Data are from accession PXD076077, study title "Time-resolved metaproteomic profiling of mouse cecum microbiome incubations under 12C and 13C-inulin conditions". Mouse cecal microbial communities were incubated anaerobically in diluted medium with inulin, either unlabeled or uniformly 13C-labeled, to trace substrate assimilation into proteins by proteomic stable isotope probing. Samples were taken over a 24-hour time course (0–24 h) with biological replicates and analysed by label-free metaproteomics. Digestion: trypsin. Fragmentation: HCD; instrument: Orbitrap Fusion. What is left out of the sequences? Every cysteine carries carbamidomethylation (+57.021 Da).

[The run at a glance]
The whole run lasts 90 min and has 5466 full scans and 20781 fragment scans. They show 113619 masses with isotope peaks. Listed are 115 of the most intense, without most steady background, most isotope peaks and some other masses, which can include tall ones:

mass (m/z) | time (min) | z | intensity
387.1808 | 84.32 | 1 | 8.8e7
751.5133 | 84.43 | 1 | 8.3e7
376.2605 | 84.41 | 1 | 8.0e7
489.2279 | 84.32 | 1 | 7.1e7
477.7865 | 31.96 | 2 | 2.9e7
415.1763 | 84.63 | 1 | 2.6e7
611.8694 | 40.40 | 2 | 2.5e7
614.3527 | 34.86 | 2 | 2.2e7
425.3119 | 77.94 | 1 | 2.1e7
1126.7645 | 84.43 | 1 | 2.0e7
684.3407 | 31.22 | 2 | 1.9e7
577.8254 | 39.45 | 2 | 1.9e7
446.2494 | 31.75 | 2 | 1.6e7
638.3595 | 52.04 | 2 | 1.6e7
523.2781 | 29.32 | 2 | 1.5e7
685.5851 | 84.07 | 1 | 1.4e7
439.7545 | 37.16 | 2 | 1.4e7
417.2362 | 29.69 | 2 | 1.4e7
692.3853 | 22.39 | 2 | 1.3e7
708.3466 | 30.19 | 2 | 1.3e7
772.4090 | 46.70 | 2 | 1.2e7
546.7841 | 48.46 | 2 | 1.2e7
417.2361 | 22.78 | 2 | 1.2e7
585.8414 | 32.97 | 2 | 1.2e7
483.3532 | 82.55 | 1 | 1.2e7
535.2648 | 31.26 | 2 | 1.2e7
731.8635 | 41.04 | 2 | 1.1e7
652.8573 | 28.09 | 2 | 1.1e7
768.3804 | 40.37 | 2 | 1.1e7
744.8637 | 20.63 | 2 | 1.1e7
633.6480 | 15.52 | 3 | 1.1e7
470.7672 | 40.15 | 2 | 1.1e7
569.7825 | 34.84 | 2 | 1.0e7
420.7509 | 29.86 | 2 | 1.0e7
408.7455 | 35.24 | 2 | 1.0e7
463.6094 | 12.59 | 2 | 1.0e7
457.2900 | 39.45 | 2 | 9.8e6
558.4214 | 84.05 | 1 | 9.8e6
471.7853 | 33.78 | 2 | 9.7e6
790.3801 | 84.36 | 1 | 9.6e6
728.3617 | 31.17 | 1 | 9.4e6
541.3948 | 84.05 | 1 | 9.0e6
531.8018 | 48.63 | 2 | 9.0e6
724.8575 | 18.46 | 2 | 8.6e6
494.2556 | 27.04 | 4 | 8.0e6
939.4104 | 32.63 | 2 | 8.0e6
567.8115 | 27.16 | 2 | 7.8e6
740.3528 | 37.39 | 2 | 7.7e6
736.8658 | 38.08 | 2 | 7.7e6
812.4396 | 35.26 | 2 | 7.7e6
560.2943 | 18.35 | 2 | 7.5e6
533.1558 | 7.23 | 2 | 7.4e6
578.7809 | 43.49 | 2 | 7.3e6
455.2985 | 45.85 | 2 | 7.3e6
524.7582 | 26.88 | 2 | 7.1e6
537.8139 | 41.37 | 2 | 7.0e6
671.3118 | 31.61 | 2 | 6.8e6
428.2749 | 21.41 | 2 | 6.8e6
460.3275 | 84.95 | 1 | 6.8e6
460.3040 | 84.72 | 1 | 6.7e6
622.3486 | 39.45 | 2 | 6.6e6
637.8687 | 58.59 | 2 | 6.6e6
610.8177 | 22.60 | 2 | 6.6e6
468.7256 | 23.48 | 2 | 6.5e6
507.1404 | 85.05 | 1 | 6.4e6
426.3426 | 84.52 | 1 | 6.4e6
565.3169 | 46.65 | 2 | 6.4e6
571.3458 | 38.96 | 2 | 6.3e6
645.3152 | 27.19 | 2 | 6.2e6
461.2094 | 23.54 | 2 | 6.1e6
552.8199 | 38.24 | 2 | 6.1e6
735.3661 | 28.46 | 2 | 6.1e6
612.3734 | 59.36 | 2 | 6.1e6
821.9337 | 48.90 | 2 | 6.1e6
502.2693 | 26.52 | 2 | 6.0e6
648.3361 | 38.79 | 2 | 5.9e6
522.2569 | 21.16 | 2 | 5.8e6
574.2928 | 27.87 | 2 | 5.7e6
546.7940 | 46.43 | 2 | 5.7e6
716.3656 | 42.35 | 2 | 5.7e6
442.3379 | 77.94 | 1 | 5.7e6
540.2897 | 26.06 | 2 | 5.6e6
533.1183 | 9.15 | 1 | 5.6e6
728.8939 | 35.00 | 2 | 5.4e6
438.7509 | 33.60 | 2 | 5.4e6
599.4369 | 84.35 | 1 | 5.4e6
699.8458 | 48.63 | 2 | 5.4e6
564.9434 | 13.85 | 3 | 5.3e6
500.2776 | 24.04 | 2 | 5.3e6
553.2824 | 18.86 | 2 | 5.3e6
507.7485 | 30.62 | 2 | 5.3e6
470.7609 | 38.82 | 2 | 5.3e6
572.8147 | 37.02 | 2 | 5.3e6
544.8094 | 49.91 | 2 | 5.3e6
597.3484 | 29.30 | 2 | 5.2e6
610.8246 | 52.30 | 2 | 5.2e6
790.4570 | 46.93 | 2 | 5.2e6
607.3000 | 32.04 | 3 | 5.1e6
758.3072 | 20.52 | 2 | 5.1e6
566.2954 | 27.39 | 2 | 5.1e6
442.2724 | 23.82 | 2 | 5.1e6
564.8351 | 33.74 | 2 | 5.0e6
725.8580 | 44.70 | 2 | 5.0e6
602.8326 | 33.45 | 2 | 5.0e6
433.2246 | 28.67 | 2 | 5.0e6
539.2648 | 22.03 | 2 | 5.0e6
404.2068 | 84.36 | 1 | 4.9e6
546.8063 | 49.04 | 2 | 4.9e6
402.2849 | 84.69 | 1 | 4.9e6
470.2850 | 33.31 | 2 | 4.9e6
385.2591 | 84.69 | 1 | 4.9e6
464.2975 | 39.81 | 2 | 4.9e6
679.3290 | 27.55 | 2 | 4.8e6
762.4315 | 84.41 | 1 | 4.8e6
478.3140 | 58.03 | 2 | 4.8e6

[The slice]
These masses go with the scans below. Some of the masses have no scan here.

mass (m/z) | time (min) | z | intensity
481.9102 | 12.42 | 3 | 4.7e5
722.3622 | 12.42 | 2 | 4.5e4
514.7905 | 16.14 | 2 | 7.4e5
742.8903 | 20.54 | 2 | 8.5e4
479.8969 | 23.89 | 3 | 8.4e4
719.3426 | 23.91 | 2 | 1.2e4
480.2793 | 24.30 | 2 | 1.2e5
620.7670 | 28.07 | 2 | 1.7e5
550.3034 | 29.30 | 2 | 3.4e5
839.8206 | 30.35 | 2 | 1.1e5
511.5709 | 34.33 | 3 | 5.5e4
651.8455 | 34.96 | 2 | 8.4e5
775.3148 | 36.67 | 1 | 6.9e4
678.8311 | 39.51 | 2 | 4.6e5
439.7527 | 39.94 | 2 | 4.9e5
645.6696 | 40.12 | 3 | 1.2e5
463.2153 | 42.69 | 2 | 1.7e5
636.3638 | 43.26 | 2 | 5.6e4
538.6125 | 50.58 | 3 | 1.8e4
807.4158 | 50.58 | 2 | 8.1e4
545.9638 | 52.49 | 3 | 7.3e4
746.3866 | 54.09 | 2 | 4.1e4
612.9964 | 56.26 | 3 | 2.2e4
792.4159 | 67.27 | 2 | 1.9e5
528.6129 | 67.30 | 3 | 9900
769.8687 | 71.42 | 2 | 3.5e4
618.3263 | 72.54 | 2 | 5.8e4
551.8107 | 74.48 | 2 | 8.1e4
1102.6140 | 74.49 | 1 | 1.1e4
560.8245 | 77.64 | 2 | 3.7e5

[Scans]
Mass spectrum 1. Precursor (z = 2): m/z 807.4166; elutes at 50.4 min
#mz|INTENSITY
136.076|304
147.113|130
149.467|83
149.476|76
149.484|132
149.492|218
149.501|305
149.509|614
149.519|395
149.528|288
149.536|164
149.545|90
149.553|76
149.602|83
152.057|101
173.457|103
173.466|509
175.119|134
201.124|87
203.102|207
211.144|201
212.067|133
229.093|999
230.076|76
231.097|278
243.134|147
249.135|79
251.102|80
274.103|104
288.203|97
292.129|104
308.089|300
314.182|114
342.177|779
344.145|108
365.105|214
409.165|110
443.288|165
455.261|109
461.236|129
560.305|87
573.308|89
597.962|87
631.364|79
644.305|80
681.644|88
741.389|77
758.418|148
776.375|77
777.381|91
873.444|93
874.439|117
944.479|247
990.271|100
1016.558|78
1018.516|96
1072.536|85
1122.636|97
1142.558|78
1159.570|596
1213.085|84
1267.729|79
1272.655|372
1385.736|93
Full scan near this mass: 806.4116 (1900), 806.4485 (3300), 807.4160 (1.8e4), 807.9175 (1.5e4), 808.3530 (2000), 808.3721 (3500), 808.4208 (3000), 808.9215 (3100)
Top hit: NNIISQADQEAAAIR
Posterior probability: 99%
Competing matches: none in contention
Peak labels:
* 175.12 = y1
* 288.20 = y2
* 758.42 = y7
* 873.44 = y8
* 944.48 = y9
* 1072.54 = y10
* 1159.57 = y11
* 1272.66 = y12
* 1385.74 = y13
* 229.09 = b2
* 342.18 = b3
* 455.26 = b4
* 741.39 = b7
* 212.07 = b2-NH3
* 314.18 = a3

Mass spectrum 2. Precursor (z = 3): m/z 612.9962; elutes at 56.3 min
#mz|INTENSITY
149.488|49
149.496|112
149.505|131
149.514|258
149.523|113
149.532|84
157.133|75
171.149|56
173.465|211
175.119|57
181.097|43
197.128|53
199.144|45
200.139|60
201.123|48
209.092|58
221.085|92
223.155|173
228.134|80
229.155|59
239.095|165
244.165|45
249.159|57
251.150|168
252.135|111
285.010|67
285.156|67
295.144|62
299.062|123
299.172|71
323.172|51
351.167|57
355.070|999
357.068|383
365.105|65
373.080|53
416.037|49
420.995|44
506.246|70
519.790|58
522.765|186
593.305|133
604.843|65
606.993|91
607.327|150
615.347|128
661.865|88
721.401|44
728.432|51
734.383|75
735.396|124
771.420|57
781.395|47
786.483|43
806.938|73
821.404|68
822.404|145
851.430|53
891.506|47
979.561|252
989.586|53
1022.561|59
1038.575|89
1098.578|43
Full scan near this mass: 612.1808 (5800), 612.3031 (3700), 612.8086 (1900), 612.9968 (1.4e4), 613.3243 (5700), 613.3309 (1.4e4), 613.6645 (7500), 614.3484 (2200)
Top hit: QPAAFNGIFGIKPTYGR
Posterior probability: 99%
Competing matches: none in contention
Peak labels:
* 175.12 = y1
* 593.31 = y5
* 721.40 = y6
* 891.51 = y8
* 1038.58 = y9
* 519.79 = y9++
* 604.84 = y11++
* 661.87 = y12++
* 735.40 = y13++
* 209.09 = b2-NH3
* 351.17 = b4-NH3
* 781.40 = b8-H2O
* 1098.58 = b11-H2O
* 606.99 = precursor-H2O+++
* 607.33 = precursor-NH3+++

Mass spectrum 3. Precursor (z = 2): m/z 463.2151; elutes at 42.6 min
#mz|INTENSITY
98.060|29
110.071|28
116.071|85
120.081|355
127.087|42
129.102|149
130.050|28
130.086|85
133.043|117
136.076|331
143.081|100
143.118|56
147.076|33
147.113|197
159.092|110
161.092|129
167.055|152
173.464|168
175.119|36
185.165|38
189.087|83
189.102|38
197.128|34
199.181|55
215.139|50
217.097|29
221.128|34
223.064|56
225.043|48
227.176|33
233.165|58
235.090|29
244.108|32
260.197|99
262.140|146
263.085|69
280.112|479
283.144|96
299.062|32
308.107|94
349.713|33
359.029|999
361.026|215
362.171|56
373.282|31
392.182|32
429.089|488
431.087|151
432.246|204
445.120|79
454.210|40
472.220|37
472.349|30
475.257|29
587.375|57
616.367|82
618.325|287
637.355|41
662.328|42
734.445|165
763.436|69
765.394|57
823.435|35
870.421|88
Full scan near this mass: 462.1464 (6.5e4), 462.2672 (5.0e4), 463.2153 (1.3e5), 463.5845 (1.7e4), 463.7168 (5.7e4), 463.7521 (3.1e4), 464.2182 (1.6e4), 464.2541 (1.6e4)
Top hit: CFWGLDK
Posterior probability: 98%
Competing matches: none in contention
Peak labels:
* 147.11 = y1
* 262.14 = y2
* 432.25 = y4
* 618.33 = y5
* 765.39 = y6
* 308.11 = b2
* 129.10 = y1-H2O
* 130.09 = y1-NH3
* 133.04 = a1
* 280.11 = a2
* 454.21 = precursor-H2O++
* 472.22 = internal-WGLD
* 120.08 = imm(F)
* 159.09 = imm(W)

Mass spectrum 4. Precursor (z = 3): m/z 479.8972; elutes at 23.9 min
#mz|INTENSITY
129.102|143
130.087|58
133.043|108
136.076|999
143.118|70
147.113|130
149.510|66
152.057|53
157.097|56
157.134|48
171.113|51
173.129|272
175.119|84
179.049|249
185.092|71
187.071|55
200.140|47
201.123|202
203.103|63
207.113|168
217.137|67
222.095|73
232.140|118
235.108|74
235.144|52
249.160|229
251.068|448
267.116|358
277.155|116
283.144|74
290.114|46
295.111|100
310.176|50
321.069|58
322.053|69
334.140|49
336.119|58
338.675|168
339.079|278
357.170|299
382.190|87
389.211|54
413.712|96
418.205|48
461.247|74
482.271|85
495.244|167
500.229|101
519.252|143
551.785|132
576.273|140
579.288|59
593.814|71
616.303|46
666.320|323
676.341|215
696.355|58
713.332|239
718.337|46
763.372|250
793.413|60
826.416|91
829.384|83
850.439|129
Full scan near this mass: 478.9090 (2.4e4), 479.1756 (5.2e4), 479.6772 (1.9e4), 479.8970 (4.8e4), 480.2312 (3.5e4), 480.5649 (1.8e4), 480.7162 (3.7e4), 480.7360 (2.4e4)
Top hit: DGYIYIHDQSAR
Posterior probability: 99%
Competing matches: none in contention
Peak labels:
* 175.12 = y1
* 461.25 = y4
* 576.27 = y5
* 713.33 = y6
* 357.17 = y6++
* 826.42 = y7
* 413.71 = y7++
* 495.24 = y8++
* 551.79 = y9++
* 336.12 = b3
* 136.08 = imm(Y)

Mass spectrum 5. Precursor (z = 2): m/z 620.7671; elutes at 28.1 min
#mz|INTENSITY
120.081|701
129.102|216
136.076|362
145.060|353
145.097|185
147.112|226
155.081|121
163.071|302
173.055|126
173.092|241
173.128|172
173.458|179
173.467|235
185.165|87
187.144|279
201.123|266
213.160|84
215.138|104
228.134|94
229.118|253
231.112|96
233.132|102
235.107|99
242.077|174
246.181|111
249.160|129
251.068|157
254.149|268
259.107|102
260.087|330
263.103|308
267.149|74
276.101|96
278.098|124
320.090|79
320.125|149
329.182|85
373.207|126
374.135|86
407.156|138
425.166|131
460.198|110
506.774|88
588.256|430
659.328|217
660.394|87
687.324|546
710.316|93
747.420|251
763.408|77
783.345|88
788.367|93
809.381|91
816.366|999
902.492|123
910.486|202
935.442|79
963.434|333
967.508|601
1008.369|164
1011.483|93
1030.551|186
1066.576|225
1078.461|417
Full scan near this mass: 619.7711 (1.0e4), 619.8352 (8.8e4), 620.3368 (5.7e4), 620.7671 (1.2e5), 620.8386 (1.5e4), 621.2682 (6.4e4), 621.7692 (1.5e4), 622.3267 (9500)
Top hit: RGDMQVEFDGS
Posterior probability: 99%
Competing matches: none in contention
Peak labels:
* 163.07 = y2
* 278.10 = y3
* 425.17 = y4
* 460.20 = b4
* 588.26 = b5
* 687.32 = b6
* 816.37 = b7
* 963.43 = b8
* 1078.46 = b9
* 145.06 = y2-H2O
* 260.09 = y3-H2O
* 407.16 = y4-H2O
* 659.33 = a6
* 788.37 = a7
* 935.44 = a8
* 320.13 = internal-FDG
* 120.08 = imm(F)

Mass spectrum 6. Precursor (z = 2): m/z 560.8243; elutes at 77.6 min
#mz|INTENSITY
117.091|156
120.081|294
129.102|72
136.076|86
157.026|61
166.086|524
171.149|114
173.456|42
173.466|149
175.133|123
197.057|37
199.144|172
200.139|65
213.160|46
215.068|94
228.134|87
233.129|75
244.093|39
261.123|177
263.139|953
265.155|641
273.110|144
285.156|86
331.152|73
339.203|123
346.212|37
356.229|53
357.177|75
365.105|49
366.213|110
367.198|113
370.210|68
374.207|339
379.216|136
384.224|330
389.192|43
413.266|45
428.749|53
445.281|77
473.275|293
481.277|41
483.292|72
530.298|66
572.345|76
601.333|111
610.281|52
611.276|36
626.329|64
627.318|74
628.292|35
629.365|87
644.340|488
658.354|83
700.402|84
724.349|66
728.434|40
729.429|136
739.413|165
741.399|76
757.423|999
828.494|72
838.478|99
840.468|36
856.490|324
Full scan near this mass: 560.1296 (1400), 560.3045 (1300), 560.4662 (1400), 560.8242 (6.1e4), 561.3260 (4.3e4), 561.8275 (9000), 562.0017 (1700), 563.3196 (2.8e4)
Top hit: unassigned

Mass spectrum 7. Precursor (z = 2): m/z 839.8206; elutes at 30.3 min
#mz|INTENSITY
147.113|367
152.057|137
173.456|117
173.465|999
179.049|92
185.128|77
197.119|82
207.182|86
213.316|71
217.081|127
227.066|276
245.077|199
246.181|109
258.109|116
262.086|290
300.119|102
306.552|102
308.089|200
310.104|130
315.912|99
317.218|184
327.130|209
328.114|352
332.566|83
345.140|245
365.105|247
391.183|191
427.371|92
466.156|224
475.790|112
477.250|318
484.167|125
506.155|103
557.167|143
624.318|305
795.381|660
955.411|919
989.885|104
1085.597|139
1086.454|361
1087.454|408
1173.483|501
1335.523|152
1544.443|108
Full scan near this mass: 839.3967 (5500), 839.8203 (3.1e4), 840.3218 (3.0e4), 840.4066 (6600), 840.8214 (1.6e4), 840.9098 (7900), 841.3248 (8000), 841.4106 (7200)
Top hit: EDTCSMCGNFCAVK
Posterior probability: 99%
Competing matches: none in contention
Peak labels:
* 147.11 = y1
* 246.18 = y2
* 317.22 = y3
* 477.25 = y4
* 624.32 = y5
* 795.38 = y7
* 955.41 = y8
* 1086.45 = y9
* 1173.48 = y10
* 245.08 = b2
* 506.16 = b4
* 227.07 = b2-H2O
* 328.11 = b3-H2O
* 217.08 = a2
* 262.09 = internal-TC
* 1087.45 = y9 iso1

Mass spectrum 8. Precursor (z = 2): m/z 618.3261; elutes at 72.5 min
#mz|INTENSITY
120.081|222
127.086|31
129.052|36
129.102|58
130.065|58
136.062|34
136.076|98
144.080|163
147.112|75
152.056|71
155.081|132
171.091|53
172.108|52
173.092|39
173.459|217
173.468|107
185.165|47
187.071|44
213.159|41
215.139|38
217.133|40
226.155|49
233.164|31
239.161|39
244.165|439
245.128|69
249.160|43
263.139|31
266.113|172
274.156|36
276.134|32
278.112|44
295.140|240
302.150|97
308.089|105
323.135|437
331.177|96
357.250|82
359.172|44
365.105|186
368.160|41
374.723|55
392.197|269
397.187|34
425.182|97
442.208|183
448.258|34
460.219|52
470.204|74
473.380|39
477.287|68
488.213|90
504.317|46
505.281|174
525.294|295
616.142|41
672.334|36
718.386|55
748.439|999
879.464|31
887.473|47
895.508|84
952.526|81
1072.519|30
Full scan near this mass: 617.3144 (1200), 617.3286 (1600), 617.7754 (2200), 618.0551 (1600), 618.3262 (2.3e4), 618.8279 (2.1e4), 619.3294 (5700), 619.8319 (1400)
Top hit: EGPGFPFFLPK
Posterior probability: 99%
Competing matches: none in contention
Peak labels:
* 147.11 = y1
* 244.17 = y2
* 357.25 = y3
* 504.32 = y4
* 748.44 = y6
* 374.72 = y6++
* 895.51 = y7
* 448.26 = y7++
* 952.53 = y8
* 525.29 = y9++
* 187.07 = b2
* 488.21 = b5
* 129.10 = y1-H2O
* 226.16 = y2-H2O
* 266.11 = b3-H2O
* 323.14 = b4-H2O
* 470.20 = b5-H2O
* 460.22 = a5
* 127.09 = internal-GP-CO
* 155.08 = internal-GP
* 217.13 = internal-FP-CO
* 245.13 = internal-FP
* 302.15 = internal-PGF
* 359.17 = internal-GPGF
* 392.20 = internal-FPF
* 505.28 = internal-PFFL
* 120.08 = imm(F)

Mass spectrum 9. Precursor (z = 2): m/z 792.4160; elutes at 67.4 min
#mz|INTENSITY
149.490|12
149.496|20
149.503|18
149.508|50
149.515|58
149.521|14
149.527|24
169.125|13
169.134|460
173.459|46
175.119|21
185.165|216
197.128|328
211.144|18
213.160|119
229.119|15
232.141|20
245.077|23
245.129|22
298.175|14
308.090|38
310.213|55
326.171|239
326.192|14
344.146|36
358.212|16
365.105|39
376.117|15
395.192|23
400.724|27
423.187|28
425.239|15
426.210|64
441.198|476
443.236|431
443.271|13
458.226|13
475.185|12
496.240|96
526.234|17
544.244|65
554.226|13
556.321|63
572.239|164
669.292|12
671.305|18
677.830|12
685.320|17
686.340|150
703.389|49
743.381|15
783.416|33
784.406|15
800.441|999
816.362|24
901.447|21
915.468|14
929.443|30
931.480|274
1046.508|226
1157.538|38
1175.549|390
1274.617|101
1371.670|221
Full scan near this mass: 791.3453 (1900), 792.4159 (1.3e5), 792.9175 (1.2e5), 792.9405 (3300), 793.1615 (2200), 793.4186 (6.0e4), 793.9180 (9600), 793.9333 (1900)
Top hit: VLPVEDMPFLPNGR
Posterior probability: 99%
Competing matches: none in contention
Peak labels:
* 175.12 = y1
* 232.14 = y2
* 443.24 = y4
* 556.32 = y5
* 703.39 = y6
* 800.44 = y7
* 400.72 = y7++
* 931.48 = y8
* 1046.51 = y9
* 1175.55 = y10
* 1274.62 = y11
* 1371.67 = y12
* 686.34 = y12++
* 213.16 = b2
* 310.21 = b3
* 426.21 = y4-NH3
* 1157.54 = y10-H2O
* 677.83 = y12-NH3++
* 185.17 = a2
* 783.42 = precursor-H2O++
* 169.13 = internal-PV-CO
* 197.13 = internal-PV
* 211.14 = internal-LP
* 229.12 = internal-VE
* 245.08 = internal-ED
* 245.13 = internal-PF
* 326.17 = internal-PVE
* 344.15 = internal-VED
* 358.21 = internal-PFL
* 376.12 = internal-EDM
* 441.20 = internal-PVED
* 475.19 = internal-VEDM
* 572.24 = internal-PVEDM
* 669.29 = internal-PVEDMP

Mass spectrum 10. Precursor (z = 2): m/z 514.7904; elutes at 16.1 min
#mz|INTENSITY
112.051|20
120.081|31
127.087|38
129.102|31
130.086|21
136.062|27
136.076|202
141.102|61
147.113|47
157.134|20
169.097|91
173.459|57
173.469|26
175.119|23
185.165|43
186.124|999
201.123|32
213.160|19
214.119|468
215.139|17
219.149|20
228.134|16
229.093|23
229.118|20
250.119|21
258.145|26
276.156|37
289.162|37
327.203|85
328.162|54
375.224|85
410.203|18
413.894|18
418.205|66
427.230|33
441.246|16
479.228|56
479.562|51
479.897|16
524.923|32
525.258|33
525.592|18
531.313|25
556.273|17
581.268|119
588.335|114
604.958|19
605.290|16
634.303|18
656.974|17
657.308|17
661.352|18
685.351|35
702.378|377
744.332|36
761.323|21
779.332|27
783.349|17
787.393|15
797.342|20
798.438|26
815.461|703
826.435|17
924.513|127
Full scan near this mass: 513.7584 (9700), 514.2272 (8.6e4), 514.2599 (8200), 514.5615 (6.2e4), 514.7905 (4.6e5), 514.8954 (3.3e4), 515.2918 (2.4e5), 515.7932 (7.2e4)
Top hit: NIVNGGVVEK
Posterior probability: 99%
Competing matches: none in contention
Peak labels:
* 147.11 = y1
* 276.16 = y2
* 375.22 = y3
* 531.31 = y5
* 588.34 = y6
* 702.38 = y7
* 228.13 = b2
* 327.20 = b3
* 441.25 = b4
* 129.10 = y1-H2O
* 130.09 = y1-NH3
* 258.15 = y2-H2O
* 685.35 = y7-NH3

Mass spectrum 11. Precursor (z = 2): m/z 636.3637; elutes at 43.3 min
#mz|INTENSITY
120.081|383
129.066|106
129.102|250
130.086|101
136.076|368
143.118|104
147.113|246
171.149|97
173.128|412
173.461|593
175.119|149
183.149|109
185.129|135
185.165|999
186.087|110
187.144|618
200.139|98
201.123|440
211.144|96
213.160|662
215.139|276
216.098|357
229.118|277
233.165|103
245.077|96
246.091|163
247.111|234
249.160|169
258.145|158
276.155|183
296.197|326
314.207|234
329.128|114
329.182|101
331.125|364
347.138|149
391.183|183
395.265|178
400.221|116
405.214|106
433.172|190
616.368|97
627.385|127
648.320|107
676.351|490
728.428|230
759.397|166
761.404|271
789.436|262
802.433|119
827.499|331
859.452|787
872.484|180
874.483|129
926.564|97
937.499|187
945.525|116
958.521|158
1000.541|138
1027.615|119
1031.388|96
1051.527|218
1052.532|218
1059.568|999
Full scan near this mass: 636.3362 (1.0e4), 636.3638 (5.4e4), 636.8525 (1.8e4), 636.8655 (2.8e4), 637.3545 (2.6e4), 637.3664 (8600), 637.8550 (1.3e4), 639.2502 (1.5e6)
Top hit: IVTVGDAVEQIK
Posterior probability: 99%
Competing matches: none in contention
Peak labels:
* 147.11 = y1
* 616.37 = y5
* 802.43 = y7
* 859.45 = y8
* 958.52 = y9
* 1059.57 = y10
* 213.16 = b2
* 314.21 = b3
* 129.10 = y1-H2O
* 130.09 = y1-NH3
* 296.20 = b3-H2O
* 395.27 = b4-H2O
* 185.17 = a2
* 258.15 = internal-TVG

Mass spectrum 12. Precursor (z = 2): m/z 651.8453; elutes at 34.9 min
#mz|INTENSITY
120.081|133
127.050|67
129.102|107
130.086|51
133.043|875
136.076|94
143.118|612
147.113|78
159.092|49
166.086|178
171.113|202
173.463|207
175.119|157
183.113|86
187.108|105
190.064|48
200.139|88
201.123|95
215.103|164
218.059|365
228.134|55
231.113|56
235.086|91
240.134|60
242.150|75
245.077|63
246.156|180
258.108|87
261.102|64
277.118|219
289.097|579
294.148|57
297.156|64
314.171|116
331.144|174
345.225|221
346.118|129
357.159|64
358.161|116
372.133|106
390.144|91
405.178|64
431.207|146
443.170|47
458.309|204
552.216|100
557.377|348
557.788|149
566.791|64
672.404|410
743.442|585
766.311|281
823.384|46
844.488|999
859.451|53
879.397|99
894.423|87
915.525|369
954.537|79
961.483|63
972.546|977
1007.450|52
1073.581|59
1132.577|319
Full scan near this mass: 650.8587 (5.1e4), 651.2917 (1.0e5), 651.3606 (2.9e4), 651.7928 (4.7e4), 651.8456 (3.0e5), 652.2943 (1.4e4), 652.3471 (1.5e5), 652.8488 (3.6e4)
Top hit: GICGATADVIVAR
Posterior probability: 99%
Competing matches: none in contention
Peak labels:
* 175.12 = y1
* 246.16 = y2
* 345.23 = y3
* 458.31 = y4
* 557.38 = y5
* 672.40 = y6
* 743.44 = y7
* 844.49 = y8
* 915.53 = y9
* 972.55 = y10
* 1132.58 = y11
* 566.79 = y11++
* 171.11 = b2
* 331.14 = b3
* 954.54 = y10-H2O
* 557.79 = y11-H2O++
* 143.12 = a2
* 187.11 = internal-DV-CO
* 190.06 = internal-CG-CO
* 215.10 = internal-DV
* 218.06 = internal-CG
* 289.10 = internal-CGA
* 390.14 = internal-CGAT
* 133.04 = imm(C(cam))

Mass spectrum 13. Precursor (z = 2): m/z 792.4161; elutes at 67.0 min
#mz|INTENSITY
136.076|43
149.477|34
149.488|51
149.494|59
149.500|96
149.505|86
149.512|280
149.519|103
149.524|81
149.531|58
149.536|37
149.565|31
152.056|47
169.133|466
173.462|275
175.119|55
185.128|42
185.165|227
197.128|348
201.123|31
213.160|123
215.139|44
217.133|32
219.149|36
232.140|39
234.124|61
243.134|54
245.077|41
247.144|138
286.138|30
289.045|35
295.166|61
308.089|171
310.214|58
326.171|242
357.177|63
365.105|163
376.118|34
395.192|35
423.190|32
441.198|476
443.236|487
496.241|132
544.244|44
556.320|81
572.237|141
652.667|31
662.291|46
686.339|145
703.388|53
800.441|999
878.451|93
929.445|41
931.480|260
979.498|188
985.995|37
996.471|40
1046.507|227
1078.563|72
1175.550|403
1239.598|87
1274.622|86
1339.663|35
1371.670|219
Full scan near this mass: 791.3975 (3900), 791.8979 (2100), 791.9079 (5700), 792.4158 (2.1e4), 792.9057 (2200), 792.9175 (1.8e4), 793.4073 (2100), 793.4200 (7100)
Same precursor as scan 9 and at about the same time. The peaks in common include scan 9's y6, y7, y8, y9, y10, y11, y12 and y12++.
Top hit: VLPVEDMPFLPNGR
Posterior probability: 99%
Competing matches: none in contention
Peak labels:
* 175.12 = y1
* 232.14 = y2
* 443.24 = y4
* 556.32 = y5
* 703.39 = y6
* 800.44 = y7
* 931.48 = y8
* 1046.51 = y9
* 1175.55 = y10
* 1274.62 = y11
* 1371.67 = y12
* 686.34 = y12++
* 213.16 = b2
* 310.21 = b3
* 185.17 = a2
* 169.13 = internal-PV-CO
* 197.13 = internal-PV
* 245.08 = internal-ED
* 326.17 = internal-PVE
* 376.12 = internal-EDM
* 441.20 = internal-PVED
* 572.24 = internal-PVEDM

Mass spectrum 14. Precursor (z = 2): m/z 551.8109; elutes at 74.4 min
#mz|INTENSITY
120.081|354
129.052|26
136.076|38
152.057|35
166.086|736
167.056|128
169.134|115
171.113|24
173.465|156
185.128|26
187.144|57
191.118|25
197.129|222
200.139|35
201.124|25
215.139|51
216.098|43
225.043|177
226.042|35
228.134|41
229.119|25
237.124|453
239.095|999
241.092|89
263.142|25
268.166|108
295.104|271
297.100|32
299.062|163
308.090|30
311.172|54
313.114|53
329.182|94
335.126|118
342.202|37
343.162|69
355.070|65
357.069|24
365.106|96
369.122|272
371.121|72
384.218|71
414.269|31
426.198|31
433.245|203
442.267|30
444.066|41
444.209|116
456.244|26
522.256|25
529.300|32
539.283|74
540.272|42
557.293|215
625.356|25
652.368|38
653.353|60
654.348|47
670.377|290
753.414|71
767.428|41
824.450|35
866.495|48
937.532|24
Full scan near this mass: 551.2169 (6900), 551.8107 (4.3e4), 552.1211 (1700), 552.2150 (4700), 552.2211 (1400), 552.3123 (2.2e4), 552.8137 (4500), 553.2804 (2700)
Top hit: ITNIDIPVAF
Posterior probability: 99%
Competing matches: none in contention
Peak labels:
* 166.09 = y1
* 237.12 = y2
* 433.25 = y4
* 215.14 = b2
* 329.18 = b3
* 442.27 = b4
* 557.29 = b5
* 670.38 = b6
* 767.43 = b7
* 866.50 = b8
* 937.53 = b9
* 197.13 = b2-H2O
* 311.17 = b3-H2O
* 539.28 = b5-H2O
* 540.27 = b5-NH3
* 652.37 = b6-H2O
* 653.35 = b6-NH3
* 187.14 = a2
* 414.27 = a4
* 529.30 = a5
* 171.11 = internal-VA
* 200.14 = internal-NI-CO
* 201.12 = internal-ID-CO
* 216.10 = internal-TN
* 228.13 = internal-NI
* 229.12 = internal-ID
* 268.17 = internal-PVA
* 342.20 = internal-IDI
* 343.16 = internal-NID
* 444.21 = internal-TNID
* 456.24 = internal-NIDI
* 120.08 = imm(F)

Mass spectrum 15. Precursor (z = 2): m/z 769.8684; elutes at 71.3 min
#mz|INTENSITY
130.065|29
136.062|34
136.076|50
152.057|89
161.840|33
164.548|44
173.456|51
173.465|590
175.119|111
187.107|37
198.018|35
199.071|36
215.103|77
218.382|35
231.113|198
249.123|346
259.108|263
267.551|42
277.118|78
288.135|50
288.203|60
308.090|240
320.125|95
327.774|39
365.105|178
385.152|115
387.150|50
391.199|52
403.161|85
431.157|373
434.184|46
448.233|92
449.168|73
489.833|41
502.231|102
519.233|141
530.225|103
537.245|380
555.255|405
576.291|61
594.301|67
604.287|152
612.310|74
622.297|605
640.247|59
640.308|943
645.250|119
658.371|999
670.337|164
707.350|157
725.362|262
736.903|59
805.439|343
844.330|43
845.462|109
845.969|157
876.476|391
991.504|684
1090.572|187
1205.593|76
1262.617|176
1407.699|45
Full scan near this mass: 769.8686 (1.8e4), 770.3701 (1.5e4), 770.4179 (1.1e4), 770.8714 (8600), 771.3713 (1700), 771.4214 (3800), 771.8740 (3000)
Top hit: EFGDVDAFPLCIR
Posterior probability: 99%
Competing matches: none in contention
Peak labels:
* 175.12 = y1
* 288.20 = y2
* 448.23 = y3
* 658.37 = y5
* 805.44 = y6
* 876.48 = y7
* 991.50 = y8
* 1090.57 = y9
* 1205.59 = y10
* 1262.62 = y11
* 277.12 = b2
* 449.17 = b4
* 594.30 = y10-H2O++
* 259.11 = b2-H2O
* 431.16 = b4-H2O
* 530.23 = b5-H2O
* 645.25 = b6-H2O
* 249.12 = a2
* 187.11 = internal-DV-CO
* 215.10 = internal-DV
* 320.13 = internal-FGD
* 387.15 = internal-GDVD

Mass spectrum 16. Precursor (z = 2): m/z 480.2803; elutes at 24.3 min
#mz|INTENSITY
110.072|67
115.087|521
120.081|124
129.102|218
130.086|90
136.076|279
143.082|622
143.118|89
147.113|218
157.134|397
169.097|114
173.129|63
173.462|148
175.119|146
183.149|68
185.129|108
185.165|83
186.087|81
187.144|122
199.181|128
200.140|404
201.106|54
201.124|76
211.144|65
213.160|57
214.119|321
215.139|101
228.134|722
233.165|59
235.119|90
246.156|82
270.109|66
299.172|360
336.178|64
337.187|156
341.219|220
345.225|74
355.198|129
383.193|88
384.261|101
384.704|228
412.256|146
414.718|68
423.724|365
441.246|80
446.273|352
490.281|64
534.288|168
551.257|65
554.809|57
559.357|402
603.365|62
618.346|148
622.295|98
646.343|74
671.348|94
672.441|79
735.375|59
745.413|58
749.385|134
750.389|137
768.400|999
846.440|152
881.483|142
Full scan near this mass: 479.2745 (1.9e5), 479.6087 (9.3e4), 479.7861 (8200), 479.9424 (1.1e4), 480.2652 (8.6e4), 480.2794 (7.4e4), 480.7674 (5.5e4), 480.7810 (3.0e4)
Top hit: EGTILTVAR
Posterior probability: 90%
Competing matches: none in contention
Peak labels:
* 175.12 = y1
* 246.16 = y2
* 345.23 = y3
* 446.27 = y4
* 559.36 = y5
* 672.44 = y6
* 270.11 = b3-H2O
* 383.19 = b4-H2O
Probable second peptide in the scan: AAAINIIPHSTGAAK/3 at m/z 478.94, with b2 143.08, y1 147.11, b3 214.12, b5 441.25, y6 534.29, y7 671.35, y8 768.40, y9 881.48

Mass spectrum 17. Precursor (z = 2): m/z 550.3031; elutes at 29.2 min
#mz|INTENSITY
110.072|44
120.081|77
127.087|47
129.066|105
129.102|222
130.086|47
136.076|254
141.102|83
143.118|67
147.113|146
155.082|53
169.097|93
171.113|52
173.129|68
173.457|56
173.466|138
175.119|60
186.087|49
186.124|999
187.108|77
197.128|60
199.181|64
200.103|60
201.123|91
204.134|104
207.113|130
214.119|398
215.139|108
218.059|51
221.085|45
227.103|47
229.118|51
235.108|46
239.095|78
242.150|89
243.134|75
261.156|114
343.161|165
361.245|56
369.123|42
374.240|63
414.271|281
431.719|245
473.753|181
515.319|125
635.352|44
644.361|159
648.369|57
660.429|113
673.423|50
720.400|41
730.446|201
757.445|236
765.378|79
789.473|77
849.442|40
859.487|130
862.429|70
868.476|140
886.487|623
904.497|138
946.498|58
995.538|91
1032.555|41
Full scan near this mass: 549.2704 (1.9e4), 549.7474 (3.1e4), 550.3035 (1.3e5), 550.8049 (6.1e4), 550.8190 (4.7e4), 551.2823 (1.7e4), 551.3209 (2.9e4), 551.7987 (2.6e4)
Top hit: NVEIETPIGK
Posterior probability: 99%
Competing matches: none in contention
Peak labels:
* 147.11 = y1
* 204.13 = y2
* 414.27 = y4
* 515.32 = y5
* 644.36 = y6
* 757.45 = y7
* 886.49 = y8
* 214.12 = b2
* 343.16 = b3
* 129.10 = y1-H2O
* 130.09 = y1-NH3
* 187.11 = y2-NH3
* 868.48 = y8-H2O
* 765.38 = b7-H2O
* 186.12 = a2
* 143.12 = internal-IG-CO
* 171.11 = internal-IG
* 201.12 = internal-VE-CO
* 215.14 = internal-EI-CO
* 229.12 = internal-VE
* 243.13 = internal-EI

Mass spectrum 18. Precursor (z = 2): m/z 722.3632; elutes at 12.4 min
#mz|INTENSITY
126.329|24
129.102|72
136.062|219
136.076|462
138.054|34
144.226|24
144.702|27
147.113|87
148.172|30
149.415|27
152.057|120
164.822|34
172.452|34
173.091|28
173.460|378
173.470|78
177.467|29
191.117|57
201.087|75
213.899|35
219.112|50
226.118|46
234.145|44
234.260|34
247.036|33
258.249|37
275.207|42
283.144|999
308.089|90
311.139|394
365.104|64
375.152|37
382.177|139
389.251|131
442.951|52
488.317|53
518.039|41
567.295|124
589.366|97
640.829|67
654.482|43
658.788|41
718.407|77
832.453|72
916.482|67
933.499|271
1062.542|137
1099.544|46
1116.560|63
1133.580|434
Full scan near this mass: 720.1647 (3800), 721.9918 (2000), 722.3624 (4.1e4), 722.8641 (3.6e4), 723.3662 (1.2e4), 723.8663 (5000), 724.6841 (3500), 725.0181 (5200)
Top hit: YFAETNETVNKK
Posterior probability: 90%
Competing matches: none in contention
Peak labels:
* 147.11 = y1
* 275.21 = y2
* 389.25 = y3
* 488.32 = y4
* 589.37 = y5
* 718.41 = y6
* 832.45 = y7
* 933.50 = y8
* 1062.54 = y9
* 1133.58 = y10
* 567.30 = y10++
* 640.83 = y11++
* 311.14 = b2
* 382.18 = b3
* 129.10 = y1-H2O
* 916.48 = y8-NH3
* 1116.56 = y10-NH3
* 283.14 = a2
* 173.09 = internal-AE-CO
* 191.12 = internal-FA-CO
* 201.09 = internal-AE
* 219.11 = internal-FA
* 136.08 = imm(Y)

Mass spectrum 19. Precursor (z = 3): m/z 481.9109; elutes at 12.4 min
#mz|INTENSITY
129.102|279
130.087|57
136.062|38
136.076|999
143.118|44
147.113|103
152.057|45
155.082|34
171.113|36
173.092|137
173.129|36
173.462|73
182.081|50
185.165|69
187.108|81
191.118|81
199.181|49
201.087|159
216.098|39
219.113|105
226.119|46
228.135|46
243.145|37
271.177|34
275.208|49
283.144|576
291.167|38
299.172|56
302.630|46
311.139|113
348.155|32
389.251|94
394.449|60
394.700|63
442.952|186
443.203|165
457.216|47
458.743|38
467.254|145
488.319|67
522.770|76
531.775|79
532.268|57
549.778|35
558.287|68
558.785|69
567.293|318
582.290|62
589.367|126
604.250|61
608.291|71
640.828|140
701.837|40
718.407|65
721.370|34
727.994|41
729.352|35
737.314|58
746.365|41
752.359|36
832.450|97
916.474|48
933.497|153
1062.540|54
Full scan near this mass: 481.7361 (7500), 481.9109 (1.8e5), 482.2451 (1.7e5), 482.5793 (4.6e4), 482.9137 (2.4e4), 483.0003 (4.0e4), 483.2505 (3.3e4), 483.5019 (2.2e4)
The same neutral mass as scan 18, in a different charge state and at about the same time. Recurring here: that scan's y4, y5, y6, y7, y8, y9, y10++ and y11++.
Top hit: YFAETNETVNKK
Posterior probability: 99%
Competing matches: none in contention
Peak labels:
* 147.11 = y1
* 275.21 = y2
* 389.25 = y3
* 488.32 = y4
* 589.37 = y5
* 718.41 = y6
* 832.45 = y7
* 933.50 = y8
* 467.25 = y8++
* 1062.54 = y9
* 531.78 = y9++
* 567.29 = y10++
* 640.83 = y11++
* 311.14 = b2
* 129.10 = y1-H2O
* 130.09 = y1-NH3
* 916.47 = y8-NH3
* 458.74 = y8-NH3++
* 522.77 = y9-H2O++
* 558.29 = y10-H2O++
* 558.79 = y10-NH3++
* 283.14 = a2
* 173.09 = internal-AE-CO
* 191.12 = internal-FA-CO
* 201.09 = internal-AE
* 216.10 = internal-TN
* 219.11 = internal-FA
* 243.15 = internal-NK
* 348.16 = internal-FAE
* 136.08 = imm(Y)

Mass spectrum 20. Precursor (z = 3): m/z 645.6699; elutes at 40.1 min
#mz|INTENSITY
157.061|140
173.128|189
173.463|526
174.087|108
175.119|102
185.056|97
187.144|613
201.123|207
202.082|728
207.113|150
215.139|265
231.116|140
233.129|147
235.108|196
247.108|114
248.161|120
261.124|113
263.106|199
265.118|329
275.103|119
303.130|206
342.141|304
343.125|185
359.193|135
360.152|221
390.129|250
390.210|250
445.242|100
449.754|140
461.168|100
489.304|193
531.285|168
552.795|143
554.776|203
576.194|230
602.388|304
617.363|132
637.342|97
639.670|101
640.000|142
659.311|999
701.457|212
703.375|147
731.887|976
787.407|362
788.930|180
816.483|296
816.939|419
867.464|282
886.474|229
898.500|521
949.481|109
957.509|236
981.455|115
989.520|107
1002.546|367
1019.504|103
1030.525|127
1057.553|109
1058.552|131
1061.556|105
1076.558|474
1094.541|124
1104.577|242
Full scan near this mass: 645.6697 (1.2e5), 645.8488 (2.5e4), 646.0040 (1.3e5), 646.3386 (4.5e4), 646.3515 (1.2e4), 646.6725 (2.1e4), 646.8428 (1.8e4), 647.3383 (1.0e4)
Top hit: SNTGIGSTIFAVKPGDGSAR
Posterior probability: 99%
Competing matches: none in contention
Peak labels:
* 175.12 = y1
* 390.21 = y4
* 659.31 = y7
* 787.41 = y8
* 886.47 = y9
* 957.51 = y10
* 1104.58 = y11
* 552.80 = y11++
* 703.38 = y14++
* 731.89 = y15++
* 816.94 = y17++
* 867.46 = y18++
* 202.08 = b2
* 303.13 = b3
* 360.15 = b4
* 185.06 = b2-NH3
* 342.14 = b4-H2O
* 343.13 = b4-NH3
* 174.09 = a2
* 639.67 = precursor-H2O+++
* 640.00 = precursor-NH3+++
* 187.14 = internal-TI-CO
* 215.14 = internal-TI
* 359.19 = internal-IGST

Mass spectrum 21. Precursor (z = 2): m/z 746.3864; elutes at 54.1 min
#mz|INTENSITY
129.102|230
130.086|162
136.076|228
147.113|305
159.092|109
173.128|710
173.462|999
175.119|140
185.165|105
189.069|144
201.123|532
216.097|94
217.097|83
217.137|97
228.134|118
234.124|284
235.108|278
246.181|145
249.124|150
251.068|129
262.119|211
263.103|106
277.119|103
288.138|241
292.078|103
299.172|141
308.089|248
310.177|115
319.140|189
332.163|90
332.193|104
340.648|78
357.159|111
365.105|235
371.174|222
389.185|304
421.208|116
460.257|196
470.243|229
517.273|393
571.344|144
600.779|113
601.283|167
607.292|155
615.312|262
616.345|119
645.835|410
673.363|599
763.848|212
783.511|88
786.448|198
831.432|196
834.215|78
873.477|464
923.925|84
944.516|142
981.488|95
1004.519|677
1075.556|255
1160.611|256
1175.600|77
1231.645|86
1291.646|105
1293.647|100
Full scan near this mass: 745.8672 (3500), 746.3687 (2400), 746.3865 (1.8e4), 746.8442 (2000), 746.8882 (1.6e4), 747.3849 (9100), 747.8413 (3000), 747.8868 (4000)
Top hit: SIMGVMSLGVGQNAK
Posterior probability: 99%
Competing matches: none in contention
Peak labels:
* 147.11 = y1
* 332.19 = y3
* 517.27 = y5
* 616.35 = y6
* 673.36 = y7
* 786.45 = y8
* 873.48 = y9
* 1004.52 = y10
* 1160.61 = y12
* 1291.65 = y13
* 201.12 = b2
* 332.16 = b3
* 389.19 = b4
* 129.10 = y1-H2O
* 130.09 = y1-NH3
* 371.17 = b4-H2O
* 470.24 = b5-H2O
* 601.28 = b6-H2O
* 173.13 = a2
* 189.07 = internal-MG
* 288.14 = internal-MGV

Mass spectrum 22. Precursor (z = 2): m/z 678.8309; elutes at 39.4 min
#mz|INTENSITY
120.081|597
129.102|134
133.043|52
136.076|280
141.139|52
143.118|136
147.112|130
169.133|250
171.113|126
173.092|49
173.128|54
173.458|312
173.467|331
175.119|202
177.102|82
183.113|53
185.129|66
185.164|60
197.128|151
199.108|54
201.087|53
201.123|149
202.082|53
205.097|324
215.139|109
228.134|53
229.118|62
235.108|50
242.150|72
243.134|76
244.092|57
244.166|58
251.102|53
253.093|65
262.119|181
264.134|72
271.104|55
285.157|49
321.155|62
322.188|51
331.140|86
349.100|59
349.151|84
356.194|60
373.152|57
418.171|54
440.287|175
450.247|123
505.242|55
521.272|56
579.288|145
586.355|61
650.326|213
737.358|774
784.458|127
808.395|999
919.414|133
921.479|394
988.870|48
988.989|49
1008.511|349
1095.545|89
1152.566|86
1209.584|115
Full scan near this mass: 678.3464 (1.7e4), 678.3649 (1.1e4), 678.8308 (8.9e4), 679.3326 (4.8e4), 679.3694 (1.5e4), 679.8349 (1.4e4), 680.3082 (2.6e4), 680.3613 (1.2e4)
Top hit: FGGSSLASAEQFR
Posterior probability: 99%
Competing matches: none in contention
Peak labels:
* 175.12 = y1
* 322.19 = y2
* 450.25 = y3
* 579.29 = y4
* 650.33 = y5
* 737.36 = y6
* 808.40 = y7
* 921.48 = y8
* 1008.51 = y9
* 1095.55 = y10
* 1152.57 = y11
* 1209.58 = y12
* 205.10 = b2
* 262.12 = b3
* 349.15 = b4
* 331.14 = b4-H2O
* 418.17 = b5-H2O
* 177.10 = a2
* 321.16 = a4
* 173.09 = internal-AE-CO
* 173.13 = internal-SL-CO
* 183.11 = internal-SL-H2O
* 185.13 = internal-LA
* 201.09 = internal-AE
* 201.12 = internal-SL
* 202.08 = internal-GGS
* 120.08 = imm(F)

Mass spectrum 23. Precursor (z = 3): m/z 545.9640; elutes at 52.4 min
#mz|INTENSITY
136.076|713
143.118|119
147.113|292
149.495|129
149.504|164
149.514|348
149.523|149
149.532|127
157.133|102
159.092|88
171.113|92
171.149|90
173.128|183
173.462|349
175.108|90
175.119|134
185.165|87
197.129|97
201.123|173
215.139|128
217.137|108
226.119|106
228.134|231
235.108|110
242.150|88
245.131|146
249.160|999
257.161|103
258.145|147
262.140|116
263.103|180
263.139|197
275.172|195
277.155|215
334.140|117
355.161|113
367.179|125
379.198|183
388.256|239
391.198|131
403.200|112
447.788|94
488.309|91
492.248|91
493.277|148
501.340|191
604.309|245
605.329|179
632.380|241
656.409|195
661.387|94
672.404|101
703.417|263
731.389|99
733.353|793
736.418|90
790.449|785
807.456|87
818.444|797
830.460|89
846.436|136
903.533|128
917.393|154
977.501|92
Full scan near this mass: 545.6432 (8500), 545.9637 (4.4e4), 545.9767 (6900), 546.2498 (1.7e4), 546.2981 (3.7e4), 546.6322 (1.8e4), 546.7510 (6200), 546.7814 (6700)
Top hit: KYSPQEISAMILQK
Posterior probability: 99%
Competing matches: none in contention
Peak labels:
* 147.11 = y1
* 275.17 = y2
* 388.26 = y3
* 501.34 = y4
* 632.38 = y5
* 703.42 = y6
* 790.45 = y7
* 903.53 = y8
* 379.20 = b3
* 604.31 = b5
* 733.35 = b6
* 367.18 = b6++
* 846.44 = b7
* 257.16 = y2-H2O
* 258.15 = y2-NH3
* 818.44 = precursor++
* 355.16 = internal-PQE
* 403.20 = internal-ISAM
* 136.08 = imm(Y)

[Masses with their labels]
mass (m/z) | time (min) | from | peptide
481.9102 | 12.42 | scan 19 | YFAETNETVNKK
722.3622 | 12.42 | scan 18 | YFAETNETVNKK
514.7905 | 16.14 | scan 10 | NIVNGGVVEK
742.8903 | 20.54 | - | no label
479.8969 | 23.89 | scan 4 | DGYIYIHDQSAR
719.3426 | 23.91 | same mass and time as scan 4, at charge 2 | DGYIYIHDQSAR
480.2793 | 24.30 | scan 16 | EGTILTVAR
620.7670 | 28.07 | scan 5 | RGDMQVEFDGS
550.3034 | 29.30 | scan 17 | NVEIETPIGK
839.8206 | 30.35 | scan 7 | EDTCSMCGNFCAVK
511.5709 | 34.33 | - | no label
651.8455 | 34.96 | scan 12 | GICGATADVIVAR
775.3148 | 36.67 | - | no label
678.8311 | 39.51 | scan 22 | FGGSSLASAEQFR
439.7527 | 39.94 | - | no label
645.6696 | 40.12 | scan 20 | SNTGIGSTIFAVKPGDGSAR
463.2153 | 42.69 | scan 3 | CFWGLDK
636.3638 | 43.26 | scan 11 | IVTVGDAVEQIK
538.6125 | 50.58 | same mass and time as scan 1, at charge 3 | NNIISQADQEAAAIR
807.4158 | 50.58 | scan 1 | NNIISQADQEAAAIR
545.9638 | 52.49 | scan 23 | KYSPQEISAMILQK
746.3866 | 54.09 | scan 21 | SIMGVMSLGVGQNAK
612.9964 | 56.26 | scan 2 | QPAAFNGIFGIKPTYGR
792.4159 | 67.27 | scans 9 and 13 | VLPVEDMPFLPNGR
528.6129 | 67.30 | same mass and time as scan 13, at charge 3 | VLPVEDMPFLPNGR
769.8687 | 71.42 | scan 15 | EFGDVDAFPLCIR
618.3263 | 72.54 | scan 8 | EGPGFPFFLPK
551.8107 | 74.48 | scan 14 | ITNIDIPVAF
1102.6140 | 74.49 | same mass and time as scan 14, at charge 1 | ITNIDIPVAF
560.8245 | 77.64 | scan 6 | no label